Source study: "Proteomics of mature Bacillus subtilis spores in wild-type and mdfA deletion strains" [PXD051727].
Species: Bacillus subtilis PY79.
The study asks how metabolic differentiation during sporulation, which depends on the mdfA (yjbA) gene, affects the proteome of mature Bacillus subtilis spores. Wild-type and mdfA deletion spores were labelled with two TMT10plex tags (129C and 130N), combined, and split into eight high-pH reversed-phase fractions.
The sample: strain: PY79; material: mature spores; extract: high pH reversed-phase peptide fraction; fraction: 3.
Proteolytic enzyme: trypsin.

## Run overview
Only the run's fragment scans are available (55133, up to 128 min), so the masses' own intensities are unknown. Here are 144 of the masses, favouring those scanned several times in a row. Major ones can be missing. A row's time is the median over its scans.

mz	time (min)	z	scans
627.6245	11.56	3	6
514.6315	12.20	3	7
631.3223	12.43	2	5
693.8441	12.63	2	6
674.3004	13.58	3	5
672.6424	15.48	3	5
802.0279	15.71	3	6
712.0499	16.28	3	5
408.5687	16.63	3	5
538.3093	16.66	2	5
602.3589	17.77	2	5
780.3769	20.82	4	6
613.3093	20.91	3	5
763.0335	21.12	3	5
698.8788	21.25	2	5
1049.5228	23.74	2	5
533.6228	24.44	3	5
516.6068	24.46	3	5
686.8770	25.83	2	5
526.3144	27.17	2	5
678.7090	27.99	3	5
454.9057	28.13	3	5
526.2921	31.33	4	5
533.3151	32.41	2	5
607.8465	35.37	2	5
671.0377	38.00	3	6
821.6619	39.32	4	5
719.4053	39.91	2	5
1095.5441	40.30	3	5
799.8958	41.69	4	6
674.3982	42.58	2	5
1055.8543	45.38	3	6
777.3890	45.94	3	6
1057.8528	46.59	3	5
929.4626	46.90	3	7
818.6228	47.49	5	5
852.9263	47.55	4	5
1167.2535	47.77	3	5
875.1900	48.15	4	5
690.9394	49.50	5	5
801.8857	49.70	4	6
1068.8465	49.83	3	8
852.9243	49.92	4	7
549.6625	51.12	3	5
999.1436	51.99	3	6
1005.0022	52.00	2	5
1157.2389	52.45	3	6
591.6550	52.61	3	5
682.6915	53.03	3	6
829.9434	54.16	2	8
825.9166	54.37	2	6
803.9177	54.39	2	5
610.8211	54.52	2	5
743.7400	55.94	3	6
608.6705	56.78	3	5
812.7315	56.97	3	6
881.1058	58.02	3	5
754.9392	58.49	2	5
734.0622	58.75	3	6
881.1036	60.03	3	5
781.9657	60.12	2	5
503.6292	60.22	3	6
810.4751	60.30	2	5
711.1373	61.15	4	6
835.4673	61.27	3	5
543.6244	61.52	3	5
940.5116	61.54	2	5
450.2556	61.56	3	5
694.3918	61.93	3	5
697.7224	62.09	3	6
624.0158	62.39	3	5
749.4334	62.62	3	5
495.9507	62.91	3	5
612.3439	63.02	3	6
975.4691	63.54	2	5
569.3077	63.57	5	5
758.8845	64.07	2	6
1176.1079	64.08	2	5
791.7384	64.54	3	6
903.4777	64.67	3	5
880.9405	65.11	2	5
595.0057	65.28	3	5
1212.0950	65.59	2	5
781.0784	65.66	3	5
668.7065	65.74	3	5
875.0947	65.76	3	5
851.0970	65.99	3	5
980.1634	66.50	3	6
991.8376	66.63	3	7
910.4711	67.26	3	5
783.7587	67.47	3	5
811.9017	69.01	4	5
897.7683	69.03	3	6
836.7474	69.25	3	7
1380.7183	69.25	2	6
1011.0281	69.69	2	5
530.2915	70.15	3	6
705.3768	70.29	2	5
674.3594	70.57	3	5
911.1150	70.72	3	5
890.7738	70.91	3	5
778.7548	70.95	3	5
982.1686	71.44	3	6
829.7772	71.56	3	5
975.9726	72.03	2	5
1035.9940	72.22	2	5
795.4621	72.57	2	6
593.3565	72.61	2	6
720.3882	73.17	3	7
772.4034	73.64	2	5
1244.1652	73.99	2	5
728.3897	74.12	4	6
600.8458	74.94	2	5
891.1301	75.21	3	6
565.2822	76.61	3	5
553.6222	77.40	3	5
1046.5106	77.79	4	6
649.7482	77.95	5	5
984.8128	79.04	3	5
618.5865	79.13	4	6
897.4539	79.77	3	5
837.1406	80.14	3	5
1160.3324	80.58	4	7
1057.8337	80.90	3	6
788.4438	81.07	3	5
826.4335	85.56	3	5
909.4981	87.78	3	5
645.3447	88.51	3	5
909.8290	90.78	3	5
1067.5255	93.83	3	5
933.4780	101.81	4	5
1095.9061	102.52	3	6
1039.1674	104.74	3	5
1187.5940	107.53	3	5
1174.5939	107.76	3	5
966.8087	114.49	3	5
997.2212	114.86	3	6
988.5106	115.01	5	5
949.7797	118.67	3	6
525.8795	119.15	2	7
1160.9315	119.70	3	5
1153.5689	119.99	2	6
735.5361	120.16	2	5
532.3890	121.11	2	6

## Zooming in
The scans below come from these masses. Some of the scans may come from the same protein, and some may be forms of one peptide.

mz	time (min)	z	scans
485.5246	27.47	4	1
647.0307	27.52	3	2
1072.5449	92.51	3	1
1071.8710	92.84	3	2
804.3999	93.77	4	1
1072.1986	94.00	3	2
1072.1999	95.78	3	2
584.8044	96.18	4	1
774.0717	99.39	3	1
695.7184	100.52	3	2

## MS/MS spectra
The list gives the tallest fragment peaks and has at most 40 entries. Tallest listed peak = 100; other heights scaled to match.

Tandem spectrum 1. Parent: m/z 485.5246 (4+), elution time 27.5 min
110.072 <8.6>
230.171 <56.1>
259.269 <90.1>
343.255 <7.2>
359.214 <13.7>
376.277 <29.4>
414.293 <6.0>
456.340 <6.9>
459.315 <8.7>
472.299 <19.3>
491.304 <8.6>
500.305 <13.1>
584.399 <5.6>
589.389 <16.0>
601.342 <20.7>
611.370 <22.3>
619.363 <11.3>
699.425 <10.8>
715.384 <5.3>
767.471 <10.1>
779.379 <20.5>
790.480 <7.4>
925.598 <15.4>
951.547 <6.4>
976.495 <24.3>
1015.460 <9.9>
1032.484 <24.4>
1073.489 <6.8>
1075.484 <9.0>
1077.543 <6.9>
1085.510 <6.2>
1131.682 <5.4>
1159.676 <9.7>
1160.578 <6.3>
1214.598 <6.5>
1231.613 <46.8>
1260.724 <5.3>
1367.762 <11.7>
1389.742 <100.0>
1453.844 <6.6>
Fragment assignments:
m/z 376.277: y1 +K[+229.1629]
m/z 359.214: b1 +[+229.1629]-E
m/z 472.299: b2 +L
m/z 601.342: b3 +E
m/z 715.384: b4 +N
m/z 1159.676: b6 +SK[+229.1629]
m/z 459.315: y2-CH4SO
m/z 1131.682: a6
m/z 230.171: intact tag
Candidate: [+229.1629]-ELENSK[+229.1629]EQM[+15.9949]K[+229.1629] - 0.90
Source protein: Uncharacterized zinc protease YmxG (ymxG, Q04805)

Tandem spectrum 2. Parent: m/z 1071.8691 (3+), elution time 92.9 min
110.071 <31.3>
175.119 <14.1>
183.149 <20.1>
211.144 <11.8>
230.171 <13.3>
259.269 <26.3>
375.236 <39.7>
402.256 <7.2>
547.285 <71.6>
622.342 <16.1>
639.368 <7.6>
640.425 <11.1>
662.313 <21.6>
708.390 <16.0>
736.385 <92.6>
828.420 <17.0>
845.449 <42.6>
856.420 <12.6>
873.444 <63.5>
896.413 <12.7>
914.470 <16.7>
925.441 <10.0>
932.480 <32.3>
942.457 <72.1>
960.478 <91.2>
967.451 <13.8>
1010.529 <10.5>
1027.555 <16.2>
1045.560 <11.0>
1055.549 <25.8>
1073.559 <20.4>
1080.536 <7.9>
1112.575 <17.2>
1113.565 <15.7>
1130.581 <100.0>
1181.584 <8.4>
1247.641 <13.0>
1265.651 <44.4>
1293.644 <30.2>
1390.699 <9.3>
Fragment assignments:
m/z 175.119: y1 +R
m/z 375.236: y3 +SL
m/z 547.285: y5 +GD
m/z 662.313: y6 +N[+0.9840]
m/z 896.413: y8 +SF
m/z 967.451: y9 +A
m/z 1080.536: y10 +L
m/z 1181.584: y11 +T
m/z 402.256: b2 +[+229.1629]-AT
m/z 622.342: b4 +YG
m/z 736.385: b5 +N
m/z 873.444: b6 +H
m/z 960.478: b7 +S
m/z 1073.559: b8 +L
m/z 1130.581: b9 +G
m/z 1293.644: b10 +Y
m/z 1390.699: b11 +P
m/z 856.420: b6-NH3
m/z 942.457: b7-H2O
m/z 1055.549: b8-H2O
m/z 1112.575: b9-H2O
m/z 1113.565: b9-NH3
m/z 708.390: a5
m/z 845.449: a6
m/z 932.480: a7
m/z 1045.560: a8
m/z 1265.651: a10
m/z 183.149: int(PI-CO)
m/z 211.144: int(PI)
m/z 110.071: Imm-H
m/z 230.171: intact tag
Candidate: [+229.1629]-ATYGNHSLGYPILGTEETLASFN[+0.9840]GDSLR - 0.99
Source protein: Uncharacterized zinc protease YmxG (ymxG, Q04805)

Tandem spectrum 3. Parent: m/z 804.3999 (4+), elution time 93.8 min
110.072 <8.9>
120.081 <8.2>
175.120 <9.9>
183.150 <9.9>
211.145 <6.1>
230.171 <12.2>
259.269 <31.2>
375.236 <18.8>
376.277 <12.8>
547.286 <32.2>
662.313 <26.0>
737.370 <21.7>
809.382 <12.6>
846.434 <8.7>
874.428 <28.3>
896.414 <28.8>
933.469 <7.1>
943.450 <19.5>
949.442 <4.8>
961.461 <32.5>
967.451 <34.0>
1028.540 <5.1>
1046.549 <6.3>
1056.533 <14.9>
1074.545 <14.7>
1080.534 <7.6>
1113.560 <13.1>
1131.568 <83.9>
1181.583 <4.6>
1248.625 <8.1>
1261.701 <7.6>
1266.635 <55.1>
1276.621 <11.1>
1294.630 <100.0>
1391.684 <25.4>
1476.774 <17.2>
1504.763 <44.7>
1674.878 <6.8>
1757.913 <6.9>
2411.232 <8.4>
Relative to scan 2, the neutral mass is about 0.99 Da heavier. Shared peaks include scan 2's y1, y3, y5, y6, y8, y9, y10 and y11. Shifted by that mass: scan 2's b5 to 737.370, b6 to 874.428, b7 to 961.461, b8 to 1074.545, b9 to 1131.568.
Fragment assignments:
m/z 175.120: y1 +R
m/z 375.236: y3 +SL
m/z 547.286: y5 +GD
m/z 662.313: y6 +N[+0.9840]
m/z 809.382: y7 +F
m/z 896.414: y8 +S
m/z 967.451: y9 +A
m/z 1080.534: y10 +L
m/z 1181.583: y11 +T
m/z 737.370: b5
m/z 874.428: b6 +H
m/z 961.461: b7 +S
m/z 1074.545: b8 +L
m/z 1131.568: b9 +G
m/z 1294.630: b10 +Y
m/z 1391.684: b11 +P
m/z 1504.763: b12 +I
m/z 1674.878: b14 +LG
m/z 949.442: y9-H2O
m/z 943.450: b7-H2O
m/z 1056.533: b8-H2O
m/z 1113.560: b9-H2O
m/z 1276.621: b10-H2O
m/z 1757.913: b15-H2O
m/z 846.434: a6
m/z 933.469: a7
m/z 1046.549: a8
m/z 1266.635: a10
m/z 1476.774: a12
m/z 183.150: int(PI-CO)
m/z 211.145: int(PI)
m/z 110.072: Imm-H
m/z 120.081: Imm-F
m/z 230.171: intact tag
Candidate: [+229.1629]-ATYGN[+0.9840]HSLGYPILGTEETLASFN[+0.9840]GDSLR - 0.95
Source protein: Uncharacterized zinc protease YmxG (ymxG, Q04805)

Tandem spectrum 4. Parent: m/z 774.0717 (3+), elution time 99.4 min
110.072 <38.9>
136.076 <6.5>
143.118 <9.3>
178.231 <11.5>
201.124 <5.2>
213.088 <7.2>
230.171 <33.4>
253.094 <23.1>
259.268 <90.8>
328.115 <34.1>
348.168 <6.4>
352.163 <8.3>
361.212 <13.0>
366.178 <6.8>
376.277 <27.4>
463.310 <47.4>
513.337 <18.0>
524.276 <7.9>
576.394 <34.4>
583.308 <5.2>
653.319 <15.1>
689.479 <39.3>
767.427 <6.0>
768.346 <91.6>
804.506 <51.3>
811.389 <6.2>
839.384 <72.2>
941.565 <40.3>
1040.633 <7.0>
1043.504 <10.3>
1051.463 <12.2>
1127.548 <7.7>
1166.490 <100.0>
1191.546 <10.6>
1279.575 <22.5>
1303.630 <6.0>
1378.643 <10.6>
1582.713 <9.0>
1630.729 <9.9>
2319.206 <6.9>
Fragment assignments:
m/z 376.277: y1 +K[+229.1629]
m/z 463.310: y2 +S
m/z 576.394: y3 +L
m/z 689.479: y4 +L
m/z 804.506: y5 +D
m/z 941.565: y6 +H
m/z 1040.633: y7 +V
m/z 361.212: b1 +[+229.1629]-M
m/z 524.276: b2 +Y
m/z 653.319: b3 +E
m/z 768.346: b4 +D
m/z 839.384: b5 +A
m/z 1051.463: b7 +PD
m/z 1166.490: b8 +D
m/z 1279.575: b9 +I
m/z 1378.643: b10 +V
m/z 1630.729: b12 +HD
m/z 767.427: y12-H2O++
m/z 811.389: a5
m/z 2319.206: precursor
m/z 201.124: int(LS)
m/z 213.088: int(PD)
m/z 253.094: int(HD)
m/z 328.115: int(PDD)
m/z 352.163: int(VHD)
m/z 366.178: int(HDL)
m/z 110.072: Imm-H
m/z 136.076: Imm-Y
m/z 230.171: intact tag
Candidate: [+229.1629]-MYEDAPDDIVHDLLSK[+229.1629] as its M+1 isotope - 0.99
Source protein: Uncharacterized zinc protease YmxG (ymxG, Q04805)

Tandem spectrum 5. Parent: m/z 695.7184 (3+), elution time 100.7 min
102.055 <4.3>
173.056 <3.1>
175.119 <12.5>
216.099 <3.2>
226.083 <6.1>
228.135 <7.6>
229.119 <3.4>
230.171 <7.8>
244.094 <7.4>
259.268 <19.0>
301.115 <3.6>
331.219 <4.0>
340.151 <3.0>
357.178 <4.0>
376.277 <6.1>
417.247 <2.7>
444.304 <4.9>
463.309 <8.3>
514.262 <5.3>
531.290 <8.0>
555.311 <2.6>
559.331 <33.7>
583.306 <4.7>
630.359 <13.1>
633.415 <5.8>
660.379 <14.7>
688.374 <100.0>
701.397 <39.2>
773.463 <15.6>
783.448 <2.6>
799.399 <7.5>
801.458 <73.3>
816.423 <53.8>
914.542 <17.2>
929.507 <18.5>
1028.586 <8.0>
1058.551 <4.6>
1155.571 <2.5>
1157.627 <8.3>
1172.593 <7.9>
Fragment assignments:
m/z 175.119: y1 +R
m/z 417.247: y3 +LE
m/z 531.290: y4 +N
m/z 630.359: y5 +V
m/z 701.397: y6 +A
m/z 331.219: b1 +[+229.1629]-T
m/z 444.304: b2 +L
m/z 559.331: b3 +D
m/z 688.374: b4 +E
m/z 801.458: b5 +I
m/z 914.542: b6 +I
m/z 1028.586: b7 +N
m/z 1157.627: b8 +E
m/z 514.262: y4-NH3
m/z 783.448: b5-H2O
m/z 660.379: a4
m/z 773.463: a5
m/z 216.099: int(NE-CO)
m/z 226.083: int(NE-H2O)
m/z 228.135: int(IN)
m/z 229.119: int(LD)
m/z 244.094: int(NE)
m/z 357.178: int(INE)
m/z 102.055: Imm-E
m/z 230.171: intact tag
Candidate: [+229.1629]-TLDEIINELNAVNLER - 0.99
Source protein: Uncharacterized zinc protease YmxG (ymxG, Q04805)

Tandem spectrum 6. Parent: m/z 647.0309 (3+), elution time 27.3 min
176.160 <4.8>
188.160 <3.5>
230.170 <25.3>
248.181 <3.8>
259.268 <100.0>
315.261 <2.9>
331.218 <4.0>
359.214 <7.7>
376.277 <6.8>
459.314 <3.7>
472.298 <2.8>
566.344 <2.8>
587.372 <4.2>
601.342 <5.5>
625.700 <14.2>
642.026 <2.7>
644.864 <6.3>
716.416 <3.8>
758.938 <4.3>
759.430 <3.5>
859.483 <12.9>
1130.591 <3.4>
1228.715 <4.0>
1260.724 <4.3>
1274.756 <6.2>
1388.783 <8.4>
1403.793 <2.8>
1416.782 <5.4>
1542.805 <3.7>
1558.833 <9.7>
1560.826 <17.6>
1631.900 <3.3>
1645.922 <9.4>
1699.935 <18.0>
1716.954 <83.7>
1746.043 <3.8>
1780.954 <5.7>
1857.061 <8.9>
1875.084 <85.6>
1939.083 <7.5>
The same neutral mass as scan 1, at another charge and at about the same time. The peaks in common include that scan's b1, b2, b3 and y1.
Fragment assignments:
m/z 376.277: y1 +K[+229.1629]
m/z 359.214: b1 +[+229.1629]-E
m/z 472.298: b2 +L
m/z 601.342: b3 +E
m/z 644.864: b7++
m/z 1416.782: b8 +Q
m/z 459.314: y2-CH4SO
m/z 587.372: y3-CH4SO
m/z 716.416: y4-CH4SO
m/z 1274.756: y7-CH4SO
m/z 1403.793: y8-CH4SO
m/z 331.218: a1
m/z 1388.783: a8
m/z 625.700: precursor-CH4SO+++
m/z 1939.083: precursor
m/z 230.170: intact tag
Candidate: [+229.1629]-ELENSK[+229.1629]EQM[+15.9949]K[+229.1629] - 0.90
Source protein: Uncharacterized zinc protease YmxG (ymxG, Q04805)

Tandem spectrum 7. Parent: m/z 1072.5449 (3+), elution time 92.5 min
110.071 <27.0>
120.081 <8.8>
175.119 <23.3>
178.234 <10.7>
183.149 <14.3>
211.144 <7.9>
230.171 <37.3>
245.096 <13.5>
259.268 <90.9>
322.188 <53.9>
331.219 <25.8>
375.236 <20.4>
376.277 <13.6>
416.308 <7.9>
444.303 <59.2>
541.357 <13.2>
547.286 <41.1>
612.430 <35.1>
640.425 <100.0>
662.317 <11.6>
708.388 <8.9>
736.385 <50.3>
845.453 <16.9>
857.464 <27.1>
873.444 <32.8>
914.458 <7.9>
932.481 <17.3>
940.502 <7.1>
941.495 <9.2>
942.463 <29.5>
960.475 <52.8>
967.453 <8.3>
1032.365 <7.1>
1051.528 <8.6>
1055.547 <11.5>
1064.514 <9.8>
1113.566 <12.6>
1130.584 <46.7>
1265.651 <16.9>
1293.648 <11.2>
Fragment assignments:
m/z 175.119: y1 +R
m/z 375.236: y3 +SL
m/z 547.286: y5 +GD
m/z 662.317: y6 +N[+0.9840]
m/z 967.453: y9 +ASF
m/z 736.385: b5
m/z 873.444: b6 +H
m/z 960.475: b7 +S
m/z 1130.584: b9 +LG
m/z 1293.648: b10 +Y
m/z 942.463: b7-H2O
m/z 1055.547: b8-H2O
m/z 1113.566: b9-NH3
m/z 708.388: a5
m/z 845.453: a6
m/z 932.481: a7
m/z 1265.651: a10
m/z 110.071: Imm-H
m/z 120.081: Imm-F
m/z 230.171: intact tag
Candidate: [+229.1629]-ATYGNHSLGYPILGTEETLASFN[+0.9840]GDSLR as its M+2 isotope - 0.85; or other - 0.15
Source protein: Uncharacterized zinc protease YmxG (ymxG, Q04805)

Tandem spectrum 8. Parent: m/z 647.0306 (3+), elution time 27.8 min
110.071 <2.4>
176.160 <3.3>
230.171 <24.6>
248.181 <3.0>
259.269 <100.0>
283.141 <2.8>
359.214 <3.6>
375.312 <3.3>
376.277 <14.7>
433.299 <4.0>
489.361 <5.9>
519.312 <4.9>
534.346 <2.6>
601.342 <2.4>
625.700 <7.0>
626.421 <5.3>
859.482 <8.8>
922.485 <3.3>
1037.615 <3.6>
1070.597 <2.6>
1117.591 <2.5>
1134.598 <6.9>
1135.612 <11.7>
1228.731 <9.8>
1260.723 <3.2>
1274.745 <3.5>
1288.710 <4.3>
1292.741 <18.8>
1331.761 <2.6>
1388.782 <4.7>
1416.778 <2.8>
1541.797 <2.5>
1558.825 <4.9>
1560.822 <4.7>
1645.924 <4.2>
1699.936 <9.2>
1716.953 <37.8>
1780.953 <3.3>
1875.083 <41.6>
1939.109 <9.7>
Same neutral mass as scan 1, at another charge and at about the same time. The peaks in common include that scan's b1, b3 and y1.
Fragment assignments:
m/z 376.277: y1 +K[+229.1629]
m/z 359.214: b1 +[+229.1629]-E
m/z 601.342: b3 +LE
m/z 1288.710: b7
m/z 1416.778: b8 +Q
m/z 1274.745: y7-CH4SO
m/z 1260.723: a7
m/z 1388.782: a8
m/z 625.700: precursor-CH4SO+++
m/z 230.171: intact tag
Candidate: [+229.1629]-ELENSK[+229.1629]EQM[+15.9949]K[+229.1629] - 0.90
Source protein: Uncharacterized zinc protease YmxG (ymxG, Q04805)

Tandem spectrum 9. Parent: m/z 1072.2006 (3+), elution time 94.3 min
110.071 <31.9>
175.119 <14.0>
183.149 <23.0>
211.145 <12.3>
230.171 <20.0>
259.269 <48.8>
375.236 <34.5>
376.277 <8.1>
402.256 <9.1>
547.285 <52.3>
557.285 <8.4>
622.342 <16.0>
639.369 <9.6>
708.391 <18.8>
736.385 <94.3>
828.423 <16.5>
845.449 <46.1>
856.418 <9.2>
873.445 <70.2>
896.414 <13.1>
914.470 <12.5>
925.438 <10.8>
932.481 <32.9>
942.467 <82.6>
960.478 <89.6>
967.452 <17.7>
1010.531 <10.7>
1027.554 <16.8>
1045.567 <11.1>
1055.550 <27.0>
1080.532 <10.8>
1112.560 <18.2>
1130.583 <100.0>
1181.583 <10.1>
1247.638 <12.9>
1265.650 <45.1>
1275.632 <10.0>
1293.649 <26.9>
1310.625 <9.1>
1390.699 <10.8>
Fragment assignments:
m/z 175.119: y1 +R
m/z 375.236: y3 +SL
m/z 547.285: y5 +GD
m/z 896.414: y8 +SFN[+0.9840]
m/z 967.452: y9 +A
m/z 1080.532: y10 +L
m/z 1181.583: y11 +T
m/z 1310.625: y12 +E
m/z 402.256: b2 +[+229.1629]-AT
m/z 622.342: b4 +YG
m/z 736.385: b5 +N
m/z 873.445: b6 +H
m/z 960.478: b7 +S
m/z 1130.583: b9 +LG
m/z 1293.649: b10 +Y
m/z 1390.699: b11 +P
m/z 856.418: b6-NH3
m/z 942.467: b7-H2O
m/z 1055.550: b8-H2O
m/z 557.285: b9-NH3++
m/z 1275.632: b10-H2O
m/z 708.391: a5
m/z 845.449: a6
m/z 932.481: a7
m/z 1265.650: a10
m/z 183.149: int(PI-CO)
m/z 211.145: int(PI)
m/z 110.071: Imm-H
m/z 230.171: intact tag
Candidate: [+229.1629]-ATYGNHSLGYPILGTEETLASFN[+0.9840]GDSLR as its M+1 isotope - 0.90
Source protein: Uncharacterized zinc protease YmxG (ymxG, Q04805)

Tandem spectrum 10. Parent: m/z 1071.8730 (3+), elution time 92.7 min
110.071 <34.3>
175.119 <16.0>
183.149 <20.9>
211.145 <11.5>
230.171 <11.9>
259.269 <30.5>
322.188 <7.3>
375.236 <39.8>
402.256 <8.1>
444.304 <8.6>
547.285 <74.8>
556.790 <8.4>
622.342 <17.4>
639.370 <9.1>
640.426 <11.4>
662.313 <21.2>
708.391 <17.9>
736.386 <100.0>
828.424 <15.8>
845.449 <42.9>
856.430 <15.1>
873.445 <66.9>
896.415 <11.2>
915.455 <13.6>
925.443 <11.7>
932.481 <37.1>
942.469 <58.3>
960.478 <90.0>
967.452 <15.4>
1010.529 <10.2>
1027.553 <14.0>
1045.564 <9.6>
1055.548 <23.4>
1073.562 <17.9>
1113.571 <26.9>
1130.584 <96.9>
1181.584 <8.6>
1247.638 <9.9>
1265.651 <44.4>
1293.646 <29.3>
Same precursor as scan 2 and at about the same time. The peaks in common include that scan's b10, y1, y3, y5, y6, y8, y9 and y11.
Fragment assignments:
m/z 175.119: y1 +R
m/z 375.236: y3 +SL
m/z 547.285: y5 +GD
m/z 662.313: y6 +N[+0.9840]
m/z 896.415: y8 +SF
m/z 967.452: y9 +A
m/z 1181.584: y11 +TL
m/z 402.256: b2 +[+229.1629]-AT
m/z 622.342: b4 +YG
m/z 736.386: b5 +N
m/z 873.445: b6 +H
m/z 960.478: b7 +S
m/z 1073.562: b8 +L
m/z 1130.584: b9 +G
m/z 1293.646: b10 +Y
m/z 942.469: b7-H2O
m/z 1055.548: b8-H2O
m/z 556.790: b9-H2O++
m/z 708.391: a5
m/z 845.449: a6
m/z 932.481: a7
m/z 1045.564: a8
m/z 1265.651: a10
m/z 183.149: int(PI-CO)
m/z 211.145: int(PI)
m/z 110.071: Imm-H
m/z 230.171: intact tag
Candidate: [+229.1629]-ATYGNHSLGYPILGTEETLASFN[+0.9840]GDSLR - 0.99
Source protein: Uncharacterized zinc protease YmxG (ymxG, Q04805)

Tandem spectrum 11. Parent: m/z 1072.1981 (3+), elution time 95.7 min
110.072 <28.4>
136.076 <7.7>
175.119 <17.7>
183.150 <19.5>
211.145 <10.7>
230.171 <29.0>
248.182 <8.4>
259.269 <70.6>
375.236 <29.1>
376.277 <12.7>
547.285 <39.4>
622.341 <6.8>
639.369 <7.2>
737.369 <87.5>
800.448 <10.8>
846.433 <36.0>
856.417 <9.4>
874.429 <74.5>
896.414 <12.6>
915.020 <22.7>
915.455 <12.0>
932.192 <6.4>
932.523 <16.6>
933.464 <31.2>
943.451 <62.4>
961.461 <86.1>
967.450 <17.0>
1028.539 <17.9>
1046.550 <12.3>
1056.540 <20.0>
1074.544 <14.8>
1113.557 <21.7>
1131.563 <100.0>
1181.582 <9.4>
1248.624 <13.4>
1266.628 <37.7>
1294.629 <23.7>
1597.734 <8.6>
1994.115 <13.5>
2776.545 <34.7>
Same neutral mass as scan 3, at another charge, but 2 min later. The peaks in common include that scan's b9, b10, y1, y3, y5, y8, y9 and y11.
Fragment assignments:
m/z 175.119: y1 +R
m/z 375.236: y3 +SL
m/z 547.285: y5 +GD
m/z 896.414: y8 +SFN[+0.9840]
m/z 967.450: y9 +A
m/z 1181.582: y11 +TL
m/z 1597.734: y15
m/z 622.341: b4
m/z 737.369: b5 +N[+0.9840]
m/z 874.429: b6 +H
m/z 961.461: b7 +S
m/z 1074.544: b8 +L
m/z 1131.563: b9 +G
m/z 1294.629: b10 +Y
m/z 856.417: b6-H2O
m/z 943.451: b7-H2O
m/z 1056.540: b8-H2O
m/z 1113.557: b9-H2O
m/z 846.433: a6
m/z 933.464: a7
m/z 1046.550: a8
m/z 1266.628: a10
m/z 183.150: int(PI-CO)
m/z 211.145: int(PI)
m/z 110.072: Imm-H
m/z 136.076: Imm-Y
m/z 230.171: intact tag
Candidate: [+229.1629]-ATYGN[+0.9840]HSLGYPILGTEETLASFN[+0.9840]GDSLR - 0.99
Source protein: Uncharacterized zinc protease YmxG (ymxG, Q04805)

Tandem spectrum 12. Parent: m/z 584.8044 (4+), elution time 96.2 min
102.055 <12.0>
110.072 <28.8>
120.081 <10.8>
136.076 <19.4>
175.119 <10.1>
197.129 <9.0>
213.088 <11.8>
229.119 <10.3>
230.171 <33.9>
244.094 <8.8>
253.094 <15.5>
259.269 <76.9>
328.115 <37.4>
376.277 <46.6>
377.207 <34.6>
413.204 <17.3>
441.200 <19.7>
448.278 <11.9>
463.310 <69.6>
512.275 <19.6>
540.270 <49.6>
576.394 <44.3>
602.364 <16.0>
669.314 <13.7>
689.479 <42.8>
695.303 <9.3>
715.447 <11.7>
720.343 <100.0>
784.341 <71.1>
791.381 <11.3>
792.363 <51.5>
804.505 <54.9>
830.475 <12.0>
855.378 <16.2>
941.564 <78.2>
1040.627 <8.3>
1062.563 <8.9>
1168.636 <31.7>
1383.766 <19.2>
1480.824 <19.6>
Fragment assignments:
m/z 376.277: y1 +K[+229.1629]
m/z 463.310: y2 +S
m/z 576.394: y3 +L
m/z 689.479: y4 +L
m/z 804.505: y5 +D
m/z 941.564: y6 +H
m/z 1040.627: y7 +V
m/z 1383.766: y10 +DDI
m/z 1480.824: y11 +P
m/z 377.207: b1 +[+229.1629]-M[+15.9949]
m/z 540.270: b2 +Y
m/z 669.314: b3 +E
m/z 784.341: b4 +D
m/z 855.378: b5 +A
m/z 720.343: b4-CH4SO
m/z 791.381: b5-CH4SO
m/z 512.275: a2
m/z 213.088: int(PD)
m/z 229.119: int(DI)
m/z 253.094: int(HD)
m/z 328.115: int(PDD)
m/z 441.200: int(PDDI)
m/z 102.055: Imm-E
m/z 110.072: Imm-H
m/z 136.076: Imm-Y
m/z 230.171: intact tag
Candidate: [+229.1629]-M[+15.9949]YEDAPDDIVHDLLSK[+229.1629] as its M+1 isotope - 0.99
Source protein: Uncharacterized zinc protease YmxG (ymxG, Q04805)

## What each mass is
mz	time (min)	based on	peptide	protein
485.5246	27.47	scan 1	[+229.1629]-ELENSK[+229.1629]EQM[+15.9949]K[+229.1629]	ymxG
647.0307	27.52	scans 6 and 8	[+229.1629]-ELENSK[+229.1629]EQM[+15.9949]K[+229.1629]	ymxG
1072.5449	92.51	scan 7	[+229.1629]-ATYGNHSLGYPILGTEETLASFN[+0.9840]GDSLR as its M+2 isotope	ymxG
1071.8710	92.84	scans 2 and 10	[+229.1629]-ATYGNHSLGYPILGTEETLASFN[+0.9840]GDSLR	ymxG
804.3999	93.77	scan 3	[+229.1629]-ATYGN[+0.9840]HSLGYPILGTEETLASFN[+0.9840]GDSLR	ymxG
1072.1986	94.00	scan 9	[+229.1629]-ATYGNHSLGYPILGTEETLASFN[+0.9840]GDSLR as its M+1 isotope	ymxG
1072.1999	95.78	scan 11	[+229.1629]-ATYGN[+0.9840]HSLGYPILGTEETLASFN[+0.9840]GDSLR	ymxG
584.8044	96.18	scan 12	[+229.1629]-M[+15.9949]YEDAPDDIVHDLLSK[+229.1629] as its M+1 isotope	ymxG
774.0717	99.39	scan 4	[+229.1629]-MYEDAPDDIVHDLLSK[+229.1629] as its M+1 isotope	ymxG
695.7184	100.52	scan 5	[+229.1629]-TLDEIINELNAVNLER	ymxG

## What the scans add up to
- Scans 1, 2, 3, 4, 5, 6, 7, 8, 9, 10, 11 and 12: 4 peptides of Uncharacterized zinc protease YmxG (ymxG, Q04805). These scans cover residues 129-172, 330-339 and 368-383 of its 409 residues.